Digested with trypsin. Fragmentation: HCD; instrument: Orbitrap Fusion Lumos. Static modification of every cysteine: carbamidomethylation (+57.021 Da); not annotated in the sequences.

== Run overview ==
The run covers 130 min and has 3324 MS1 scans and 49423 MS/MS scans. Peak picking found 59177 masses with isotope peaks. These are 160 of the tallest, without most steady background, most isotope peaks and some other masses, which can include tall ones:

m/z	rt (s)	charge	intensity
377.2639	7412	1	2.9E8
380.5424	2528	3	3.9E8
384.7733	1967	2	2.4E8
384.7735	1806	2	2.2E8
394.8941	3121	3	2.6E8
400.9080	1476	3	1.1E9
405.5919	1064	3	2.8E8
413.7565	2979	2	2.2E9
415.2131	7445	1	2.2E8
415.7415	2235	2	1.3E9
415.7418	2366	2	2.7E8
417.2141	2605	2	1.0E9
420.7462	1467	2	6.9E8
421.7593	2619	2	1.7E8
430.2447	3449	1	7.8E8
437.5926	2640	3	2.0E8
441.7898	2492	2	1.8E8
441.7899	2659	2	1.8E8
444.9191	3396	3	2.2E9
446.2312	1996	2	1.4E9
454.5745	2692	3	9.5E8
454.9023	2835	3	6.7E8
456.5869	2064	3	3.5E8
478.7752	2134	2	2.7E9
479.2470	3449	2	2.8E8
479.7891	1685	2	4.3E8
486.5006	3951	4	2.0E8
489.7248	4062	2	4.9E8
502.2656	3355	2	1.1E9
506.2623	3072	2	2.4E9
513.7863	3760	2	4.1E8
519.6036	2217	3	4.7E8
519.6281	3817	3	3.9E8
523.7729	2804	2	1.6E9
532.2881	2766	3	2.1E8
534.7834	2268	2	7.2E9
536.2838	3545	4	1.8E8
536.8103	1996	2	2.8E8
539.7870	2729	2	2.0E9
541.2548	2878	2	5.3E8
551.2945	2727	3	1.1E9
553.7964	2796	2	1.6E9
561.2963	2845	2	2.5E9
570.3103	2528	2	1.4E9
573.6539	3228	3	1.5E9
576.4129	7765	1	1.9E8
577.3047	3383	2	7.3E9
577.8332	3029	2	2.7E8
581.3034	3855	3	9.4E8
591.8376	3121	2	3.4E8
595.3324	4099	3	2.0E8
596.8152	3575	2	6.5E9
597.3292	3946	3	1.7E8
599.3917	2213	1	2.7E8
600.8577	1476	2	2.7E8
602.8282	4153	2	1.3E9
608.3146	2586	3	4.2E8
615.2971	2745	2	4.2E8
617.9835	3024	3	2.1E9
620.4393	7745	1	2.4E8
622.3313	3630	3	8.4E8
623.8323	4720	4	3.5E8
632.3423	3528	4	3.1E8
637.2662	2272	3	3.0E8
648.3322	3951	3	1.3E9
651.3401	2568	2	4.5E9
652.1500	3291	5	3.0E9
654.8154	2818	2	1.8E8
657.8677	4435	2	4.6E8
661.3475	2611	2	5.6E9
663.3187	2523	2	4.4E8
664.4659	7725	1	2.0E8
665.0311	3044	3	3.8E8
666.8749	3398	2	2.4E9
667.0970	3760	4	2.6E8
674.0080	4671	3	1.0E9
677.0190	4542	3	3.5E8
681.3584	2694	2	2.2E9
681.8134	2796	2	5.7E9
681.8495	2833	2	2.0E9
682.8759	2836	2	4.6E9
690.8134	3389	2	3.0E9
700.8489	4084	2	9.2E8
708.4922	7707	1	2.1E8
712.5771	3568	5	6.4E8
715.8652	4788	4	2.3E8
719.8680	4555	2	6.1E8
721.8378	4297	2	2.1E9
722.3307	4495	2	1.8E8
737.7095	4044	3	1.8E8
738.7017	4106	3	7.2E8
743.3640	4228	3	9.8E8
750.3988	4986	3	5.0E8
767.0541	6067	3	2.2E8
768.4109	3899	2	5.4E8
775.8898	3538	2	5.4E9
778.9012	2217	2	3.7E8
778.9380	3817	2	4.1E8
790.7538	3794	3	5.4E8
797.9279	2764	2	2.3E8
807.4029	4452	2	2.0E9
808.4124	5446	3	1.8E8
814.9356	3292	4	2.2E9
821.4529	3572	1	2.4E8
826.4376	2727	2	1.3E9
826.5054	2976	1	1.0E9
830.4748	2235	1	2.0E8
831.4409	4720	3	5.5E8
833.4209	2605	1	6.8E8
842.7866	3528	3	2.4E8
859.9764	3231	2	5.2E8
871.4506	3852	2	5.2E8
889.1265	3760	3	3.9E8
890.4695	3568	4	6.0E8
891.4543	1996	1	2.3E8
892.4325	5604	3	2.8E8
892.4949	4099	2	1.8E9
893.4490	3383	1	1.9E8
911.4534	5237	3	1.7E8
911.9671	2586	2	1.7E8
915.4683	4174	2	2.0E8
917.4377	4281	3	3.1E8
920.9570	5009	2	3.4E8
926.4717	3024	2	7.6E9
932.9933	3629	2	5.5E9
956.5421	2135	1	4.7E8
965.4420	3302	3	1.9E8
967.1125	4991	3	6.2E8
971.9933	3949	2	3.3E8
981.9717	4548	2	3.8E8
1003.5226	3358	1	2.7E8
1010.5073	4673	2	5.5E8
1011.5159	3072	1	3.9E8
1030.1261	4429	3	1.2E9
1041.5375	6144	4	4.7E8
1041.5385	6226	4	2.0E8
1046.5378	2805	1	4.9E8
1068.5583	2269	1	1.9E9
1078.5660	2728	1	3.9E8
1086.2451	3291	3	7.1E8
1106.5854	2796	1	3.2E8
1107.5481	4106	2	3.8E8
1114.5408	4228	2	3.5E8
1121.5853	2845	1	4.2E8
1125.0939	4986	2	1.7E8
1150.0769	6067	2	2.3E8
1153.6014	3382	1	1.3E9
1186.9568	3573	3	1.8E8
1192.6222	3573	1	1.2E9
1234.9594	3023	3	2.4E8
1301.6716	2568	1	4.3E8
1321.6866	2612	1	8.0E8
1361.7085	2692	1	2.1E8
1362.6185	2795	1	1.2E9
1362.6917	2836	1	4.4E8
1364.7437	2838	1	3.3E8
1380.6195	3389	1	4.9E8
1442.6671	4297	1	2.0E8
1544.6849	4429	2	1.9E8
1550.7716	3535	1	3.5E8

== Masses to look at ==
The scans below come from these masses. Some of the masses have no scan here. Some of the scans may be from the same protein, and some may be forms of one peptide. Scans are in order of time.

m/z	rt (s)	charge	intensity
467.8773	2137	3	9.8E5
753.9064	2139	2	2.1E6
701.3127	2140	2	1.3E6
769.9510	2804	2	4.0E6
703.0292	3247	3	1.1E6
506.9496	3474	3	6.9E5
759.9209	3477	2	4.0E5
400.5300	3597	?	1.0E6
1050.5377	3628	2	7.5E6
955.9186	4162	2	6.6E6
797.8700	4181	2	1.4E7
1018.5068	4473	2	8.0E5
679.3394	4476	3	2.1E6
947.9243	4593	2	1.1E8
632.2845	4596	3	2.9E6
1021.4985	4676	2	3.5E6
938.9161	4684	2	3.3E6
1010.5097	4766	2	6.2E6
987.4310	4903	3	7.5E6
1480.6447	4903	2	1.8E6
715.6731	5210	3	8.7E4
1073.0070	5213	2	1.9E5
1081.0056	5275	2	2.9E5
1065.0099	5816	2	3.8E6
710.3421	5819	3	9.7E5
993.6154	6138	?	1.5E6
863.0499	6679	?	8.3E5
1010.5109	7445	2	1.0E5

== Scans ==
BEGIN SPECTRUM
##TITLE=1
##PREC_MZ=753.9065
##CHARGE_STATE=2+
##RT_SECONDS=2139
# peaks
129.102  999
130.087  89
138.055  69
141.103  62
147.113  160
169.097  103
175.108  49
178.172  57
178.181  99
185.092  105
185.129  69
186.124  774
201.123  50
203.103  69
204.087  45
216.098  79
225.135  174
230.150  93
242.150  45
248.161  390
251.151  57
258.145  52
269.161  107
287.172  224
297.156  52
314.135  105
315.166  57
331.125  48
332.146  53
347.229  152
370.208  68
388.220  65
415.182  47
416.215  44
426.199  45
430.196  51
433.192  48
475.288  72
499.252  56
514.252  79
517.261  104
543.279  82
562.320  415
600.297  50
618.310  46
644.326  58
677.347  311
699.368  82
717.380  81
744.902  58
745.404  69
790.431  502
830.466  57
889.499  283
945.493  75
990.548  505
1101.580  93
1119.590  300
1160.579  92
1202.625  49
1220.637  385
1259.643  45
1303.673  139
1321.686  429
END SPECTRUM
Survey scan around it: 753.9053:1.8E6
ID: GKTTETVLDSQVTK
Estimated probability: 0.99
What each peak is:
mz,ion
147.11,y1
248.16,y2
347.23,y3
475.29,y4
562.32,y5
677.35,y6
790.43,y7
889.50,y8
990.55,y9
1119.59,y10
1220.64,y11
1321.69,y12
186.12,b2
287.17,b3
388.22,b4
517.26,b5
618.31,b6
717.38,b7
830.47,b8
945.49,b9
1160.58,b11
1259.64,b12
129.10,y1-18
130.09,y1-17
230.15,y2-18
1101.58,y10-18
1202.63,y11-18
1303.67,y12-18
169.10,b2-17
269.16,b3-18
370.21,b4-18
499.25,b5-18
600.30,b6-18
699.37,b7-18
744.90,p-18^2
175.11,internal TT-28
185.09,internal TT-18
201.12,internal TV
203.10,internal TT
216.10,internal SQ
297.16,internal SQV-18
314.14,internal TTE-18
315.17,internal SQV
331.13,internal DSQ
332.15,internal TTE
416.22,internal SQVT
430.20,internal DSQV
433.19,internal TTET
745.40,p-18^2+i

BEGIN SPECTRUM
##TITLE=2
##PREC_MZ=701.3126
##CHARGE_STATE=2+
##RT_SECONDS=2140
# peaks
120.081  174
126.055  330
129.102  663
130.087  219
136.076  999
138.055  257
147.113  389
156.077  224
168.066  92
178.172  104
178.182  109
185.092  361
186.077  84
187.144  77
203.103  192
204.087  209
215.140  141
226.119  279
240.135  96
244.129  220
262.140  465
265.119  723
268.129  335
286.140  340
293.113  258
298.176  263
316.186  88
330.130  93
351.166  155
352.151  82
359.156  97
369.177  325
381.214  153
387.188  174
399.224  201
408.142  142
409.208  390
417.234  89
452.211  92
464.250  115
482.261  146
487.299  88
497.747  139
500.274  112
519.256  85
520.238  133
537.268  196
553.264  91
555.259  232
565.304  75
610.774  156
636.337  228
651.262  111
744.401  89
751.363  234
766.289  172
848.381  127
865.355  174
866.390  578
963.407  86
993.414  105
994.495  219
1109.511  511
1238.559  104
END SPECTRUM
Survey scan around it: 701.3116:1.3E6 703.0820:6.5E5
ID: YEDKDDVQFDK
Estimated probability: 0.99
What each peak is:
mz,ion
147.11,y1
262.14,y2
409.21,y3
537.27,y4
636.34,y5
751.36,y6
866.39,y7
497.75,y8^2
1109.51,y9
555.26,y9^2
1238.56,y10
293.11,b2
408.14,b3
651.26,b5
766.29,b6
865.36,b7
993.41,b8
129.10,y1-18
130.09,y1-17
244.13,y2-18
519.26,y4-18
520.24,y4-17
848.38,y7-18
610.77,y10-18^2
265.12,a2
330.13,internal DDV
359.16,internal DKD
120.08,immonium F
136.08,immonium Y

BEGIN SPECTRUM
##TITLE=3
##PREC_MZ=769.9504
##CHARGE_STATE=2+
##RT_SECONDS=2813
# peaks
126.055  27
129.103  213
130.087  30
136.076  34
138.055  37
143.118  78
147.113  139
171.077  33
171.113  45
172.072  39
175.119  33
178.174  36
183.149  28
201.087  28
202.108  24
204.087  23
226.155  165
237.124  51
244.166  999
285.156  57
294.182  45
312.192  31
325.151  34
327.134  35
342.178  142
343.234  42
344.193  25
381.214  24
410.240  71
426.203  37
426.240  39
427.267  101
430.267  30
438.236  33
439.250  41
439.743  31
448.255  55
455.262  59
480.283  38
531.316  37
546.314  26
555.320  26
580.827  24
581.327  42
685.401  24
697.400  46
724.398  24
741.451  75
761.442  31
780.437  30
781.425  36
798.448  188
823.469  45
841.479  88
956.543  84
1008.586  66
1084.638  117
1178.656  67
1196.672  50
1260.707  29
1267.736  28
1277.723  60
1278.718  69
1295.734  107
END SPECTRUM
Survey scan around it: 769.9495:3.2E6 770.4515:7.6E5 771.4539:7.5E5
ID: GLNGIKNTPITSVPK
Estimated probability: 0.99
What each peak is:
mz,ion
147.11,y1
244.17,y2
343.23,y3
430.27,y4
531.32,y5
741.45,y7
956.54,y9
1084.64,y10
171.11,b2
285.16,b3
342.18,b4
455.26,b5
697.40,b7
798.45,b8
448.26,b9^2
1008.59,b10
555.32,b11^2
1196.67,b12
1295.73,b13
129.10,y1-18
130.09,y1-17
226.16,y2-18
325.15,b4-17
438.24,b5-17
780.44,b8-18
781.43,b8-17
439.25,b9-18^2
439.74,b9-17^2
546.31,b11-18^2
1178.66,b12-18
1277.72,b13-18
1278.72,b13-17
143.12,a2
427.27,a5
1267.74,a13
761.44,p-17^2
172.07,internal NG
294.18,internal TPI-18
312.19,internal TPI
344.19,internal KNT

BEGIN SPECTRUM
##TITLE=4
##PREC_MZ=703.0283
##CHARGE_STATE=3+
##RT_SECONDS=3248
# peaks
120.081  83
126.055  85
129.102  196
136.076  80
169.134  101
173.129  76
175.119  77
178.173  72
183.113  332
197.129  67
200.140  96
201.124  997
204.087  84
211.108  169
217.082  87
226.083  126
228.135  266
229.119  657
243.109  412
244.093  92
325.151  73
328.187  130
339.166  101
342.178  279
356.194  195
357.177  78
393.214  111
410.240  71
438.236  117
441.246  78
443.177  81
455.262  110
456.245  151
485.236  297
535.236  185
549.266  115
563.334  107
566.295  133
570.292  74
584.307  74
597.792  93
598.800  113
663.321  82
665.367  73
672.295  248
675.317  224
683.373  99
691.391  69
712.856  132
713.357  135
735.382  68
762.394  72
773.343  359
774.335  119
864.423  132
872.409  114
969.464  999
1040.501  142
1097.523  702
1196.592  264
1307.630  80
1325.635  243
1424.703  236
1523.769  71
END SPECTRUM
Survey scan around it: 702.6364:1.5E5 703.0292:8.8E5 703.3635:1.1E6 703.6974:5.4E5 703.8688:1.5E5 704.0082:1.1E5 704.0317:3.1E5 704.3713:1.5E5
ID: EVINQVVEVGAPVTHKGDES
Estimated probability: 0.99
What each peak is:
mz,ion
535.24,y5
672.30,y6
773.34,y7
872.41,y8
969.46,y9
485.24,y9^2
1040.50,y10
1097.52,y11
549.27,y11^2
1196.59,y12
598.80,y12^2
1325.64,y13
663.32,y13^2
1424.70,y14
712.86,y14^2
1523.77,y15
762.39,y15^2
229.12,b2
456.25,b4
584.31,b5
683.37,b6
217.08,y2-18
1307.63,y13-18
211.11,b2-18
438.24,b4-18
566.30,b5-18
665.37,b6-18
201.12,a2
169.13,internal PV-28
197.13,internal PV
200.14,internal IN-28
228.14,internal IN
243.11,internal NQ
328.19,internal VVE
342.18,internal NQV
356.19,internal INQ
357.18,internal EVGA
441.25,internal NQVV
455.26,internal VINQ
563.33,internal PVTHK
713.36,y14^2+i

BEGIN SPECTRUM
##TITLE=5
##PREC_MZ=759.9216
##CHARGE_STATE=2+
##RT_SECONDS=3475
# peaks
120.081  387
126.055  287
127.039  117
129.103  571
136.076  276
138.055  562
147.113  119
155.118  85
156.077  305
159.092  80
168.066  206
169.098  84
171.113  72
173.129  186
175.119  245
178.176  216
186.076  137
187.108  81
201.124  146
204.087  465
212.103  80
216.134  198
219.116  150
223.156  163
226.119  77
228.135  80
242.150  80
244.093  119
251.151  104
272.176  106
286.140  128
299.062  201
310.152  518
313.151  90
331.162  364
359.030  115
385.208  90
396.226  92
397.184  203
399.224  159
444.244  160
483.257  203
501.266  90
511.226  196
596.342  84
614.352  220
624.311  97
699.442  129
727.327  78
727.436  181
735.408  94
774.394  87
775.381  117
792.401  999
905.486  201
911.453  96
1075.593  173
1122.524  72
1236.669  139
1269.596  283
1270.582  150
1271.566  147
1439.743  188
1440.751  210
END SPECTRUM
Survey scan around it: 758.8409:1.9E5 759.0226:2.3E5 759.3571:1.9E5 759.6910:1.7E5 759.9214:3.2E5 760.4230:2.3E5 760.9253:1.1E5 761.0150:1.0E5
ID: SKDIGLIPAINSPGH
Estimated probability: 0.99
What each peak is:
mz,ion
156.08,y1
310.15,y3
397.18,y4
511.23,y5
624.31,y6
792.40,y8
905.49,y9
1075.59,y11
216.13,b2
331.16,b3
444.24,b4
501.27,b5
614.35,b6
727.44,b7
774.39,y8-18
775.38,y8-17
313.15,b3-18
483.26,b5-18
596.34,b6-18
699.44,a7
286.14,internal DIG
396.23,internal PAIN
399.22,internal DIGL

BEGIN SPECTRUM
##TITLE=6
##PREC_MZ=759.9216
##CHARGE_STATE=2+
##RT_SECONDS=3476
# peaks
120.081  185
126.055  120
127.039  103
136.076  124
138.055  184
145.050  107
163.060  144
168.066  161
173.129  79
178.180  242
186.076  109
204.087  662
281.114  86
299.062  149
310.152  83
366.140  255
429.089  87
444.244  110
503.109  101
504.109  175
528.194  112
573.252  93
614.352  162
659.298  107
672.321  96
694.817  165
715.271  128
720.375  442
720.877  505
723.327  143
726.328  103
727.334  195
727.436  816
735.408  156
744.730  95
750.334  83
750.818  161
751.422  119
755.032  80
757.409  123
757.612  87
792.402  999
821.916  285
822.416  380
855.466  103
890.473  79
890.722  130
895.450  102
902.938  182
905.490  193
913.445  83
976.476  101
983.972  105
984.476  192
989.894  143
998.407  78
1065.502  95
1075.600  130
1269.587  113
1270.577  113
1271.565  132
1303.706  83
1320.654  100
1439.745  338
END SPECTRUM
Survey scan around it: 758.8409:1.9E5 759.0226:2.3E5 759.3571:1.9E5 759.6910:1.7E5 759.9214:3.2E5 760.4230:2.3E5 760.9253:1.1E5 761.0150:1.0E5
Same precursor as scan 5 and at about the same time. Shared peaks include that scan's b4, b6, b7, y3, y8, y9 and y11.
ID: SKDIGLIPAINSPGH
Estimated probability: 0.60
Lower-ranked matches: something else (prob. 0.40)
What each peak is:
mz,ion
310.15,y3
792.40,y8
905.49,y9
1075.60,y11
1303.71,y13
444.24,b4
614.35,b6
727.44,b7

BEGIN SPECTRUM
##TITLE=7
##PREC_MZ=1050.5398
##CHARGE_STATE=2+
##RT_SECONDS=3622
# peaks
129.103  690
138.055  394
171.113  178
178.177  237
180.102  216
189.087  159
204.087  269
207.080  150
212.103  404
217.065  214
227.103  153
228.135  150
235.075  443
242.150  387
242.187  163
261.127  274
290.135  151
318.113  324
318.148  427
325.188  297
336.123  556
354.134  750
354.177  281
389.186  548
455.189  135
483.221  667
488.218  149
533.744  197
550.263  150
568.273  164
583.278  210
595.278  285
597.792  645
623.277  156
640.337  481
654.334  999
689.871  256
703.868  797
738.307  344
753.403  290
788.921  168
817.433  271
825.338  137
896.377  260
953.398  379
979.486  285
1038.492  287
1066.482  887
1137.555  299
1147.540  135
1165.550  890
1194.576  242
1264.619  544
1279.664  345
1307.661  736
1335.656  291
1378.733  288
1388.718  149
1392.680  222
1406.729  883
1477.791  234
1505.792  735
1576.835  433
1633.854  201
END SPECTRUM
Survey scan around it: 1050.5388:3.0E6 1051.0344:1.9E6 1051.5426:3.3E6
ID: KLPETGTHDSAGLVVAGLM(ox)ST
Estimated probability: 0.99
What each peak is:
mz,ion
354.13,y3
595.28,y6
242.19,b2
979.49,b9
1137.56,b11
1194.58,b12
597.79,b12^2
1307.66,b13
654.33,b13^2
1406.73,b14
703.87,b14^2
1505.79,b15
753.40,b15^2
1576.84,b16
788.92,b16^2
1633.85,b17
817.43,b17^2
189.09,y2-18
290.14,y3-64
336.12,y3-18
1388.72,b14-18
1279.66,a13
1378.73,a14
228.14,internal VAG
242.15,internal AGL
318.15,internal GLM(ox)
389.19,internal AGLM(ox)
623.28,internal PETGTH

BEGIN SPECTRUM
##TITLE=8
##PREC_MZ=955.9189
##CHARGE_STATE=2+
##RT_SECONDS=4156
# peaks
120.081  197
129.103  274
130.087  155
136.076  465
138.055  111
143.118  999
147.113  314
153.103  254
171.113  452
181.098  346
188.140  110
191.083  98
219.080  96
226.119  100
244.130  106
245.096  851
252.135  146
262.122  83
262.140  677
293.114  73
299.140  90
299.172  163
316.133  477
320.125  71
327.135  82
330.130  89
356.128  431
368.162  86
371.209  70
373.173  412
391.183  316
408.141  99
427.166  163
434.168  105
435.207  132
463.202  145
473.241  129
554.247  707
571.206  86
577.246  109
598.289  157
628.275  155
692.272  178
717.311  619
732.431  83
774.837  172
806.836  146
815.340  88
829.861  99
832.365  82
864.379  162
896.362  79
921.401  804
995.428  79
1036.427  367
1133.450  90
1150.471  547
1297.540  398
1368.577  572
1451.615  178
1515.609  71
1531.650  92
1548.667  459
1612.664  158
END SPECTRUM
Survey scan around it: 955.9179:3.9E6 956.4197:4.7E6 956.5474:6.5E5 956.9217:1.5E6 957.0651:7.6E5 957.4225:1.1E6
ID: GLQPM(ox)AFNDGFYYEDK
Estimated probability: 0.99
What each peak is:
mz,ion
147.11,y1
262.14,y2
391.18,y3
554.25,y4
717.31,y5
864.38,y6
921.40,y7
1036.43,y8
1150.47,y9
1297.54,y10
1368.58,y11
1515.61,y12
1612.66,y13
806.84,y13^2
171.11,b2
299.17,b3
129.10,y1-18
130.09,y1-17
244.13,y2-18
373.17,y3-18
1133.45,y9-17
1451.62,y12-64
1548.67,y13-64
774.84,y13-64^2
153.10,b2-18
143.12,a2
219.08,internal M(ox)A
226.12,internal QP
245.10,internal PM(ox)
293.11,internal YE
299.14,internal YY-28
316.13,internal PM(ox)A
320.13,internal DGF
327.14,internal YY
368.16,internal GFY
408.14,internal YED
434.17,internal FNDG
463.20,internal PM(ox)AF
571.21,internal YYED
577.25,internal PM(ox)AFN
692.27,internal PM(ox)AFND
120.08,immonium F
136.08,immonium Y

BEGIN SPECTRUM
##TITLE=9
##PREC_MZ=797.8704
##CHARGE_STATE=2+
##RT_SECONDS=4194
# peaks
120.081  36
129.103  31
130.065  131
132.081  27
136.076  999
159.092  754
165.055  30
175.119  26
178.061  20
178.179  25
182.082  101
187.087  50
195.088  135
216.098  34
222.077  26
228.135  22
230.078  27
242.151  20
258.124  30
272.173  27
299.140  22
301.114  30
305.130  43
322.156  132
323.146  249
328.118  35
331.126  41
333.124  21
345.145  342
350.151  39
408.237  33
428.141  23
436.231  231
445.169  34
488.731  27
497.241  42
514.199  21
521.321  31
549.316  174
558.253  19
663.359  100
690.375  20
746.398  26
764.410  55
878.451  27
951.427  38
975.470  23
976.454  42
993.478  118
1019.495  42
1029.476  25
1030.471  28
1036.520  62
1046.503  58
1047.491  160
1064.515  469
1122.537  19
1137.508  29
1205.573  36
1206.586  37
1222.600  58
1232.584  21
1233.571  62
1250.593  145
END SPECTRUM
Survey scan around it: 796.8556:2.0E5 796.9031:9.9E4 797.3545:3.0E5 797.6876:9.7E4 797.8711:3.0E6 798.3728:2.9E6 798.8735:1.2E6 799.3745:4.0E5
ID: GHQILNTNDAWYY
Estimated probability: 0.99
What each peak is:
mz,ion
182.08,y1
345.15,y2
195.09,b2
323.15,b3
436.23,b4
549.32,b5
663.36,b6
764.41,b7
878.45,b8
993.48,b9
497.24,b9^2
1064.52,b10
1250.59,b11
746.40,b7-18
975.47,b9-18
976.45,b9-17
488.73,b9-17^2
1046.50,b10-18
1047.49,b10-17
1232.58,b11-18
1233.57,b11-17
408.24,a4
521.32,a5
1036.52,a10
1222.60,a11
216.10,internal NT
228.14,internal LN
230.08,internal ND
242.15,internal QI
258.12,internal AW
301.11,internal NDA
322.16,internal WY-28
331.13,internal TND
350.15,internal WY
445.17,internal NTND
136.08,immonium Y
159.09,immonium W

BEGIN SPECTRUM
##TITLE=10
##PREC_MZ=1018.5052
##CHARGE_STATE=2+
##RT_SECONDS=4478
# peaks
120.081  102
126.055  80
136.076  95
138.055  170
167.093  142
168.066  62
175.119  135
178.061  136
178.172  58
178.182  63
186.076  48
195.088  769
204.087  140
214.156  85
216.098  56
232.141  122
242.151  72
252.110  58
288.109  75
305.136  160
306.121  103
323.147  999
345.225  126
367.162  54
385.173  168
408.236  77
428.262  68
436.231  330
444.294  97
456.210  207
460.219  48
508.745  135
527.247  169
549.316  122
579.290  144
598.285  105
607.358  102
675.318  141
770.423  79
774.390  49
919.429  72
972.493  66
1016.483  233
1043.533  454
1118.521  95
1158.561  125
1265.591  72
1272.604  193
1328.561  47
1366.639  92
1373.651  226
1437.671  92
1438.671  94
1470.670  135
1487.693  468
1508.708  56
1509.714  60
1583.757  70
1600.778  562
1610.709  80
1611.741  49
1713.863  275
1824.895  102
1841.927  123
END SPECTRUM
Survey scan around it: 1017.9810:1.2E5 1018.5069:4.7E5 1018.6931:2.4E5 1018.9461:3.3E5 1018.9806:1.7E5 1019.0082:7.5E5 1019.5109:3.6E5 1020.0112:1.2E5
Relative to scan 9, this peptide measures about 441.27 Da heavier. The peaks in common include that scan's b2, b3, b4 and b5.
ID: GHQILNTNDAW(ox)YYVLGR
Estimated probability: 0.90
What each peak is:
mz,ion
175.12,y1
232.14,y2
345.23,y3
444.29,y4
607.36,y5
770.42,y6
972.49,y7
1043.53,y8
1158.56,y9
1272.60,y10
1373.65,y11
1487.69,y12
1600.78,y13
1713.86,y14
1841.93,y15
195.09,b2
323.15,b3
436.23,b4
549.32,b5
1470.67,y12-17
1583.76,y13-17
1824.90,y15-17
305.14,b3-18
306.12,b3-17
167.09,a2
408.24,a4
214.16,internal QI-28
216.10,internal NT
242.15,internal QI
136.08,immonium Y

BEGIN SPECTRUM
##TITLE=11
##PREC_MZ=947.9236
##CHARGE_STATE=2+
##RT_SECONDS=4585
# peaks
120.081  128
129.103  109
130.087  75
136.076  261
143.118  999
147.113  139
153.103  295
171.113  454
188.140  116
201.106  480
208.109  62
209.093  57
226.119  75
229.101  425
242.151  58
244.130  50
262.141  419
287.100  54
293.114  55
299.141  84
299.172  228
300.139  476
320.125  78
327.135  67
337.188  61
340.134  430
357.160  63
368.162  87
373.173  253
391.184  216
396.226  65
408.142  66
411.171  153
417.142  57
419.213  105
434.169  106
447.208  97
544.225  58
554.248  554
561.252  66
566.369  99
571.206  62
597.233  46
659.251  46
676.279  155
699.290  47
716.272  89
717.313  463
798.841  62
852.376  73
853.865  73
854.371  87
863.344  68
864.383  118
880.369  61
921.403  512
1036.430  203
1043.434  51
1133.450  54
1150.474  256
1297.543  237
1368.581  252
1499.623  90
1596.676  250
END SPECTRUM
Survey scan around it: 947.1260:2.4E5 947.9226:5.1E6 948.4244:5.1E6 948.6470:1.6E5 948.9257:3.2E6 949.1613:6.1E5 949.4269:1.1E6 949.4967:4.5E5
Compared with scan 8, the neutral mass is about 15.99 Da lighter. Recurring here: that scan's y4, y5, y6, y7, y8, y9, y10 and y11. Moved by the same mass, divided by the ion's charge: scan 8's y12 to 1499.62, y13 to 1596.68, y13^2 to 798.84.
ID: GLQPMAFNDGFYYEDK
Estimated probability: 0.99
What each peak is:
mz,ion
147.11,y1
262.14,y2
391.18,y3
554.25,y4
717.31,y5
864.38,y6
921.40,y7
1036.43,y8
1150.47,y9
1297.54,y10
1368.58,y11
1499.62,y12
1596.68,y13
798.84,y13^2
171.11,b2
299.17,b3
396.23,b4
129.10,y1-18
130.09,y1-17
244.13,y2-18
373.17,y3-18
1133.45,y9-17
676.28,y11-17^2
853.87,y14-18^2
153.10,b2-18
143.12,a2
201.11,internal PM-28
226.12,internal QP
229.10,internal PM
242.15,internal LQ
287.10,internal NDG
293.11,internal YE
299.14,internal YY-28
300.14,internal PMA
320.13,internal DGF
327.14,internal YY
357.16,internal QPM
368.16,internal GFY
408.14,internal YED
434.17,internal FNDG
447.21,internal PMAF
561.25,internal PMAFN
571.21,internal YYED
120.08,immonium F
136.08,immonium Y
854.37,y14-18^2+i

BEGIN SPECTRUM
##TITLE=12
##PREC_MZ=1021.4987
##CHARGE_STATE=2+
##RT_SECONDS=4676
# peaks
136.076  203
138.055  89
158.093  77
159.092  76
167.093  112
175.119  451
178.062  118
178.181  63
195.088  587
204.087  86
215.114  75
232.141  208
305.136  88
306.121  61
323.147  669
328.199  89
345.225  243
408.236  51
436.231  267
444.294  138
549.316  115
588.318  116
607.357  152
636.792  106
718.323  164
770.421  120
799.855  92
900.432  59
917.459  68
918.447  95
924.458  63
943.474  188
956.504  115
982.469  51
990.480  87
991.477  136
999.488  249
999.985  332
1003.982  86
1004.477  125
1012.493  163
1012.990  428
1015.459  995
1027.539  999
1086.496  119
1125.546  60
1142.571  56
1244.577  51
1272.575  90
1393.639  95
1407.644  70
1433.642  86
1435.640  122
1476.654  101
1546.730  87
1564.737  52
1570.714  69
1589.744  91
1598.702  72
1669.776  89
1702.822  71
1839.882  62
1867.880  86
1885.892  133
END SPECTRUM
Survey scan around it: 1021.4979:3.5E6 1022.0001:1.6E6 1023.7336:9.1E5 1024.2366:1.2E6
ID: no peptide assigned

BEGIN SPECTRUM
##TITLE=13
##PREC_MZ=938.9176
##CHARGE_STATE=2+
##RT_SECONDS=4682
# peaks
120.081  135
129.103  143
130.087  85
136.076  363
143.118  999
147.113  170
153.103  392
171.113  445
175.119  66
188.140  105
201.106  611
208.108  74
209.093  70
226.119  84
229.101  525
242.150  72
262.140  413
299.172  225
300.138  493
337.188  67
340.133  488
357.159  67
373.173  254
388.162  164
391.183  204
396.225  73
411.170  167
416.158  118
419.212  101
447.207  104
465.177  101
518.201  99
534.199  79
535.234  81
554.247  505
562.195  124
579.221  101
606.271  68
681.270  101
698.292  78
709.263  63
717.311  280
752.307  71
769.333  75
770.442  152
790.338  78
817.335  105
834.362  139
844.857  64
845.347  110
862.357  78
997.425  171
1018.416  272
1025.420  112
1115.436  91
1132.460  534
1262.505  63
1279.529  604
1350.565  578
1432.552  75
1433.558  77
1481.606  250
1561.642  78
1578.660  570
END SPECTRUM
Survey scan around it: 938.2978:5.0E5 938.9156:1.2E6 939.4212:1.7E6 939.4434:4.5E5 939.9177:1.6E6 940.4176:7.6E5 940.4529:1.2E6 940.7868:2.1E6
Against scan 11, this peptide measures about 18.01 Da lighter. The peaks in common include that scan's b2, b3, b4, y1, y2, y3, y4 and y5. Moved by the same mass: that scan's y8 to 1018.42, y9 to 1132.46, y10 to 1279.53, y11 to 1350.57, y12 to 1481.61.
ID: GLQPMAFND(-h2o)GFYYEDK
Estimated probability: 0.85
Lower-ranked matches: something else (prob. 0.15)
What each peak is:
mz,ion
147.11,y1
262.14,y2
391.18,y3
554.25,y4
717.31,y5
1018.42,y8
1132.46,y9
1279.53,y10
1350.57,y11
1481.61,y12
1578.66,y13
171.11,b2
299.17,b3
396.23,b4
129.10,y1-18
130.09,y1-17
373.17,y3-18
1115.44,y9-17
1262.51,y10-17
1561.64,y13-17
844.86,y14-18^2
845.35,y14-17^2
153.10,b2-18
143.12,a2
201.11,internal PM-28
226.12,internal QP
229.10,internal PM
242.15,internal LQ
300.14,internal PMA
357.16,internal QPM
416.16,internal FND(-h2o)G
447.21,internal PMAF
465.18,internal D(-h2o)GFY
120.08,immonium F
136.08,immonium Y

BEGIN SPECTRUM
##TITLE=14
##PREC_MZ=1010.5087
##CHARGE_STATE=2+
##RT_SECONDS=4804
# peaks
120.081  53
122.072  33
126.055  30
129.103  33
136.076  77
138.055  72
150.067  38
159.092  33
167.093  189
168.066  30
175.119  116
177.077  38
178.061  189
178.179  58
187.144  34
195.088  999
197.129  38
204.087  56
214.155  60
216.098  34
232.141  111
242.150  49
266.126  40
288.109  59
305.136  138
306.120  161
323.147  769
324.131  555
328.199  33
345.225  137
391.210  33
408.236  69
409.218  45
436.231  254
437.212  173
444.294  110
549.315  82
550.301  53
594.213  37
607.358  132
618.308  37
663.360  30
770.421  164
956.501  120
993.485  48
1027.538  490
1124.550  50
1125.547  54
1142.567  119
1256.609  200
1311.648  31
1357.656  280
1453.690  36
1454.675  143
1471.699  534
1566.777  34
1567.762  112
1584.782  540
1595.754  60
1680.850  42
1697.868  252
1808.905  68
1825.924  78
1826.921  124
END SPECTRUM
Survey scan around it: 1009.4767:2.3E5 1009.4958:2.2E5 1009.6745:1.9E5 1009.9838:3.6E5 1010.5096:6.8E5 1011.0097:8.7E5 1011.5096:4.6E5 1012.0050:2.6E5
Compared with scan 10, this peptide measures about 15.99 Da lighter. The peaks in common include that scan's b4, b5, y1, y2, y3, y4, y5 and y6. Shifted by that mass: scan 10's y7 to 956.50, y8 to 1027.54, y9 to 1142.57, y10 to 1256.61, y11 to 1357.66.
ID: GHQILNTNDAWYYVLGR
Estimated probability: 0.99
What each peak is:
mz,ion
175.12,y1
232.14,y2
345.23,y3
444.29,y4
607.36,y5
770.42,y6
956.50,y7
1027.54,y8
1142.57,y9
1256.61,y10
1357.66,y11
1471.70,y12
1584.78,y13
1697.87,y14
1825.92,y15
195.09,b2
323.15,b3
436.23,b4
549.32,b5
663.36,b6
993.49,b9
328.20,y3-17
1124.55,y9-18
1125.55,y9-17
1453.69,y12-18
1454.68,y12-17
1566.78,y13-18
1567.76,y13-17
1680.85,y14-17
1808.91,y15-17
177.08,b2-18
305.14,b3-18
306.12,b3-17
167.09,a2
408.24,a4
214.16,internal QI-28
216.10,internal NT
242.15,internal QI
266.13,internal HQ
136.08,immonium Y
159.09,immonium W
1826.92,y15+i

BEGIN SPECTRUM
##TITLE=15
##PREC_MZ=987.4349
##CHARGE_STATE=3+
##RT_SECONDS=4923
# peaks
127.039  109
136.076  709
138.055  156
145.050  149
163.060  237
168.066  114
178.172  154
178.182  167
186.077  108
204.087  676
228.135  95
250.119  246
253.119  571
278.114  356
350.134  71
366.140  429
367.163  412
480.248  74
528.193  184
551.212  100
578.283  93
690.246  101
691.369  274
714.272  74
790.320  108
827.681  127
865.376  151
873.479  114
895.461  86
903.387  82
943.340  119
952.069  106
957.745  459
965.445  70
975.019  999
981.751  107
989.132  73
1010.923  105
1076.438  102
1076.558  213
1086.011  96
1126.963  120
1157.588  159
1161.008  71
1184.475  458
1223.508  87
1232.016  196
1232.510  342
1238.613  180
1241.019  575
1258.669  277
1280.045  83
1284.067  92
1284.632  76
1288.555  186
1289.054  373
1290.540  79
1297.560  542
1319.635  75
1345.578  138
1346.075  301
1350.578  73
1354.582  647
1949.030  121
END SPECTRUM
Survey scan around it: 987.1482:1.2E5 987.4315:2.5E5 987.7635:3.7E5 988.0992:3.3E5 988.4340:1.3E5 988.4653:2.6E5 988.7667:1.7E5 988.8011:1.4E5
ID: GTNDYYNDPNGNHLTESQMTDLINYA
Estimated probability: 0.90
What each peak is:
mz,ion
253.12,y2
367.16,y3
480.25,y4
551.21,b5
714.27,b6
943.34,b8
1010.92,b18^2
1076.44,b19^2
1126.96,b20^2
1184.48,b21^2
1241.02,b22^2
1297.56,b23^2
1354.58,b24^2
350.13,y3-17
1232.02,b22-18^2
1232.51,b22-17^2
1288.56,b23-18^2
1289.05,b23-17^2
1345.58,b24-18^2
1346.08,b24-17^2
981.75,p-17^3
228.14,internal IN
250.12,internal YN-28
278.11,internal YN
136.08,immonium Y

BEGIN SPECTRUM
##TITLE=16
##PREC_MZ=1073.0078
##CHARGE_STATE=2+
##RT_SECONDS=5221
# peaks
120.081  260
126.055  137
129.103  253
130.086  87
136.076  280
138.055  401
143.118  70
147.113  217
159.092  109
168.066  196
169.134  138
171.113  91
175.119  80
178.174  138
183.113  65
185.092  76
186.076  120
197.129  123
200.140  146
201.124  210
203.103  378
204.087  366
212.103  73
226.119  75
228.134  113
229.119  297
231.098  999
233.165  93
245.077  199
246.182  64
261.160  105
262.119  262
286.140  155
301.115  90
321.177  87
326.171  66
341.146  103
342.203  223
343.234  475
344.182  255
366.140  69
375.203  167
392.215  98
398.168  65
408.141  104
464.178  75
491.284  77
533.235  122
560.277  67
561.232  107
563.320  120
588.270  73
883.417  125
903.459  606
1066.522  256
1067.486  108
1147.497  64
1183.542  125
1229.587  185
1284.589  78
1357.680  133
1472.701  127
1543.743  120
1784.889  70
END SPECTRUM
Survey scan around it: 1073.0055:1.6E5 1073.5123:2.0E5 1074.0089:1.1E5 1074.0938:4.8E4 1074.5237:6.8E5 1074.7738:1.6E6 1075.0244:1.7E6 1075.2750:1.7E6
ID: DIIVSM(ox)WTGGWGGYDVASSK
Estimated probability: 0.90
What each peak is:
mz,ion
147.11,y1
321.18,y3
392.22,y4
491.28,y5
883.42,y9
1183.54,y12
1284.59,y13
229.12,b2
342.20,b3
129.10,y1-18
130.09,y1-17
201.12,a2
136.08,immonium Y
159.09,immonium W

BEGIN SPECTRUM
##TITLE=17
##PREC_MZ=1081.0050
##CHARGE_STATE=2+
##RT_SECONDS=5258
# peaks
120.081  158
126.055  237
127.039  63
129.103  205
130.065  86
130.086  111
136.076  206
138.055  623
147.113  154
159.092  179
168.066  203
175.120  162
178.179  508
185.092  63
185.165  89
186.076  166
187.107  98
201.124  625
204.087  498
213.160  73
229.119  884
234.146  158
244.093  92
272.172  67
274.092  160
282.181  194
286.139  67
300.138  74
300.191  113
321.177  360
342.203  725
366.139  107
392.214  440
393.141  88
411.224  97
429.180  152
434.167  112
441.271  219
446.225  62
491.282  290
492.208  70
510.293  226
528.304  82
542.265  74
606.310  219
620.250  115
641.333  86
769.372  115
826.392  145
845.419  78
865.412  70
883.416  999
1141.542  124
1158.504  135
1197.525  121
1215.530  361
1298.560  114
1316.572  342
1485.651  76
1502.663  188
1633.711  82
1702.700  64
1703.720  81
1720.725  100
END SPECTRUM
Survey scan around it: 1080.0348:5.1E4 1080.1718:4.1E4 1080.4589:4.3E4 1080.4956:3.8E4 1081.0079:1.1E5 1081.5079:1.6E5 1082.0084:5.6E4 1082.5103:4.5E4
Against scan 16, the neutral mass is about 15.99 Da heavier. Shared peaks include scan 16's b2, b3, y1, y3, y4, y5 and y9.
ID: DIIVSMWTGGW(diox)GGYDVASSK
Estimated probability: 0.90
What each peak is:
mz,ion
147.11,y1
234.15,y2
321.18,y3
392.21,y4
491.28,y5
606.31,y6
769.37,y7
826.39,y8
883.42,y9
1158.50,y11
1215.53,y12
1316.57,y13
1502.66,y14
1633.71,y15
1720.73,y16
229.12,b2
342.20,b3
441.27,b4
528.30,b5
845.42,b7
129.10,y1-18
130.09,y1-17
865.41,y9-18
1197.53,y12-18
1298.56,y13-18
510.29,b5-18
641.33,b6-18
201.12,a2
185.17,internal IV-28
187.11,internal VS
213.16,internal IV
282.18,internal IVS-18
286.14,internal DVA
300.19,internal IVS
393.14,internal GGYD
434.17,internal TGGW(diox)
136.08,immonium Y
159.09,immonium W

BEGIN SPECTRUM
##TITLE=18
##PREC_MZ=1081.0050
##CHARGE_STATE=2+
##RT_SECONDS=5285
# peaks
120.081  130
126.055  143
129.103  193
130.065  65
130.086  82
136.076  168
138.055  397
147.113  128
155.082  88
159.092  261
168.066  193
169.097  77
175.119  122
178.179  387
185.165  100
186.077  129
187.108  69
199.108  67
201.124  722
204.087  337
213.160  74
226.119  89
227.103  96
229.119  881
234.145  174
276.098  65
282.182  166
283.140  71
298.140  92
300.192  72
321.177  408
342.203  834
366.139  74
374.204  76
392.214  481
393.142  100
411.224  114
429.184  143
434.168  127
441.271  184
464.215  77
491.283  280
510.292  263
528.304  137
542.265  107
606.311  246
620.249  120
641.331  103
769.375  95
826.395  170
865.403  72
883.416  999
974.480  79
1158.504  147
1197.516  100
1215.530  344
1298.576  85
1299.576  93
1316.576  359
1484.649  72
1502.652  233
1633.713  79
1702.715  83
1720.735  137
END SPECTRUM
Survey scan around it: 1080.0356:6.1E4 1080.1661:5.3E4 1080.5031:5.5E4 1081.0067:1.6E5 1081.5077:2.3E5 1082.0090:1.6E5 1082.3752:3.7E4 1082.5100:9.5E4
Same precursor as scan 17 and at about the same time. The peaks in common include that scan's y7, y8, y9, y11, y12, y13, y14 and y16.
ID: DIIVSMWTGGW(diox)GGYDVASSK
Estimated probability: 0.90
What each peak is:
mz,ion
147.11,y1
234.15,y2
321.18,y3
392.21,y4
491.28,y5
606.31,y6
769.38,y7
826.40,y8
883.42,y9
1158.50,y11
1215.53,y12
1316.58,y13
1502.65,y14
1720.74,y16
229.12,b2
342.20,b3
441.27,b4
528.30,b5
129.10,y1-18
130.09,y1-17
374.20,y4-18
865.40,y9-18
1197.52,y12-18
1298.58,y13-18
1484.65,y14-18
1702.72,y16-18
510.29,b5-18
641.33,b6-18
201.12,a2
169.10,internal VS-18
185.17,internal IV-28
187.11,internal VS
213.16,internal IV
276.10,internal GW(diox)
282.18,internal IVS-18
300.19,internal IVS
393.14,internal GGYD
434.17,internal TGGW(diox)
136.08,immonium Y
159.09,immonium W
1299.58,y13-18+i

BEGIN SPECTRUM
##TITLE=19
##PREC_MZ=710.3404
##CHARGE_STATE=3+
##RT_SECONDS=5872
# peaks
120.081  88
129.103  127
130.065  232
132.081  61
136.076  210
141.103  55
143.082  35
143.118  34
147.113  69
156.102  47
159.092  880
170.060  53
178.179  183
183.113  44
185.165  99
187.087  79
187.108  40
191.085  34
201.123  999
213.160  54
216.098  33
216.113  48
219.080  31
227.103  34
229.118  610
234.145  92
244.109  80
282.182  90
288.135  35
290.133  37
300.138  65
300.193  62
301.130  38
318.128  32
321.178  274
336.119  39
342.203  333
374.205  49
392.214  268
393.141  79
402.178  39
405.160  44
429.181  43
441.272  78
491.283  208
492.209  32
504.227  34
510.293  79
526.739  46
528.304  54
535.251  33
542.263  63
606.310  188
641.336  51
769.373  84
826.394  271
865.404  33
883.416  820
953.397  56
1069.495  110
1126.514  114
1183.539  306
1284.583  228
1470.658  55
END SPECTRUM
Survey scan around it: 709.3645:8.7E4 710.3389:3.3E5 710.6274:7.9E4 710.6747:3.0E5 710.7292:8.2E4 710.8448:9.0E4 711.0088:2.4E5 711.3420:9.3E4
Relative to scan 16, the neutral mass is about 16.00 Da lighter. Shared peaks include scan 16's b3, y1, y3, y4, y5, y9, y12 and y13.
ID: DIIVSMWTGGWGGYDVASSK
Estimated probability: 0.99
What each peak is:
mz,ion
147.11,y1
234.15,y2
321.18,y3
392.21,y4
491.28,y5
606.31,y6
769.37,y7
826.39,y8
883.42,y9
1069.50,y10
535.25,y10^2
1126.51,y11
1183.54,y12
1284.58,y13
1470.66,y14
229.12,b2
342.20,b3
441.27,b4
528.30,b5
129.10,y1-18
374.21,y4-18
865.40,y9-18
526.74,y10-17^2
510.29,b5-18
641.34,b6-18
201.12,a2
185.17,internal IV-28
187.11,internal VS
191.09,internal SM-28
213.16,internal IV
216.10,internal TGG
216.11,internal GW-28
219.08,internal SM
244.11,internal GW
282.18,internal IVS-18
288.14,internal WT
290.13,internal MW-28
300.19,internal IVS
301.13,internal GGW
318.13,internal MW
336.12,internal GYD
393.14,internal GGYD
402.18,internal WTGG
405.16,internal SMW
504.23,internal VSMW
136.08,immonium Y
159.09,immonium W

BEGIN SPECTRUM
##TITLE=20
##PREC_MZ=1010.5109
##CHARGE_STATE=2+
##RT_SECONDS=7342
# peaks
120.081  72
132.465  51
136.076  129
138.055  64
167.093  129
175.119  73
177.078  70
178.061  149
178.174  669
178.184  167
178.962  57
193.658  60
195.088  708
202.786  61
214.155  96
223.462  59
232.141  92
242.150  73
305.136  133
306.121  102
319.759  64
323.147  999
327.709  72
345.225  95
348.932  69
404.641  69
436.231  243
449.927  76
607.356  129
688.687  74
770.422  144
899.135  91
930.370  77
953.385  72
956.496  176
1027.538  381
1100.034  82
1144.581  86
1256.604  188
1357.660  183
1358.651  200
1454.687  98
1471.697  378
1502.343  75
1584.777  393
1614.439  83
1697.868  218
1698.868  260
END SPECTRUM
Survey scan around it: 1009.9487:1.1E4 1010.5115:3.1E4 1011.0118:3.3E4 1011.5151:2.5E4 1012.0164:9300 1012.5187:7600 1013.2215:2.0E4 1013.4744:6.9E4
Same precursor as scan 14, but 42 min later. The peaks in common include scan 14's y6, y7, y8, y10, y11, y12, y13 and y14.
ID: GHQILNTNDAWYYVLGR
Estimated probability: 0.99
What each peak is:
mz,ion
175.12,y1
232.14,y2
345.23,y3
607.36,y5
770.42,y6
956.50,y7
1027.54,y8
1256.60,y10
1357.66,y11
1471.70,y12
1584.78,y13
1697.87,y14
195.09,b2
323.15,b3
436.23,b4
177.08,b2-18
305.14,b3-18
306.12,b3-17
167.09,a2
214.16,internal QI-28
242.15,internal QI
136.08,immonium Y
1698.87,y14+i

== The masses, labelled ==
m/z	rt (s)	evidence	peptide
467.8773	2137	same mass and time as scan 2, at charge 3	YEDKDDVQFDK
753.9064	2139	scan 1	GKTTETVLDSQVTK
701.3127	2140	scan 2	YEDKDDVQFDK
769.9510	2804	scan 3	GLNGIKNTPITSVPK
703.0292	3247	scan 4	EVINQVVEVGAPVTHKGDES
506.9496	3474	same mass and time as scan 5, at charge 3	SKDIGLIPAINSPGH
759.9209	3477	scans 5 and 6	SKDIGLIPAINSPGH
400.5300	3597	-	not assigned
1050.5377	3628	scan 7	KLPETGTHDSAGLVVAGLM(ox)ST
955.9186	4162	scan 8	GLQPM(ox)AFNDGFYYEDK
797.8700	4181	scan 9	GHQILNTNDAWYY
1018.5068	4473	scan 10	GHQILNTNDAW(ox)YYVLGR
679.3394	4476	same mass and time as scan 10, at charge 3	GHQILNTNDAW(ox)YYVLGR
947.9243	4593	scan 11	GLQPMAFNDGFYYEDK
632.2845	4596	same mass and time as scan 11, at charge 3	GLQPMAFNDGFYYEDK
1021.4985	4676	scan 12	not assigned
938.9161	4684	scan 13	GLQPMAFND(-h2o)GFYYEDK
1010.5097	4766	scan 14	GHQILNTNDAWYYVLGR
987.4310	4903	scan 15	GTNDYYNDPNGNHLTESQMTDLINYA
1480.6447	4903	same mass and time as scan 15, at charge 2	GTNDYYNDPNGNHLTESQMTDLINYA
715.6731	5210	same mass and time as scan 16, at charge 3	DIIVSM(ox)WTGGWGGYDVASSK
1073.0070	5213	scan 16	DIIVSM(ox)WTGGWGGYDVASSK
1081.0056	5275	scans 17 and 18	DIIVSMWTGGW(diox)GGYDVASSK
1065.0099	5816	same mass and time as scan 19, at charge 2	DIIVSMWTGGWGGYDVASSK
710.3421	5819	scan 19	DIIVSMWTGGWGGYDVASSK
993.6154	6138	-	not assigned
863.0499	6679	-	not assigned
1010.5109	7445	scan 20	GHQILNTNDAWYYVLGR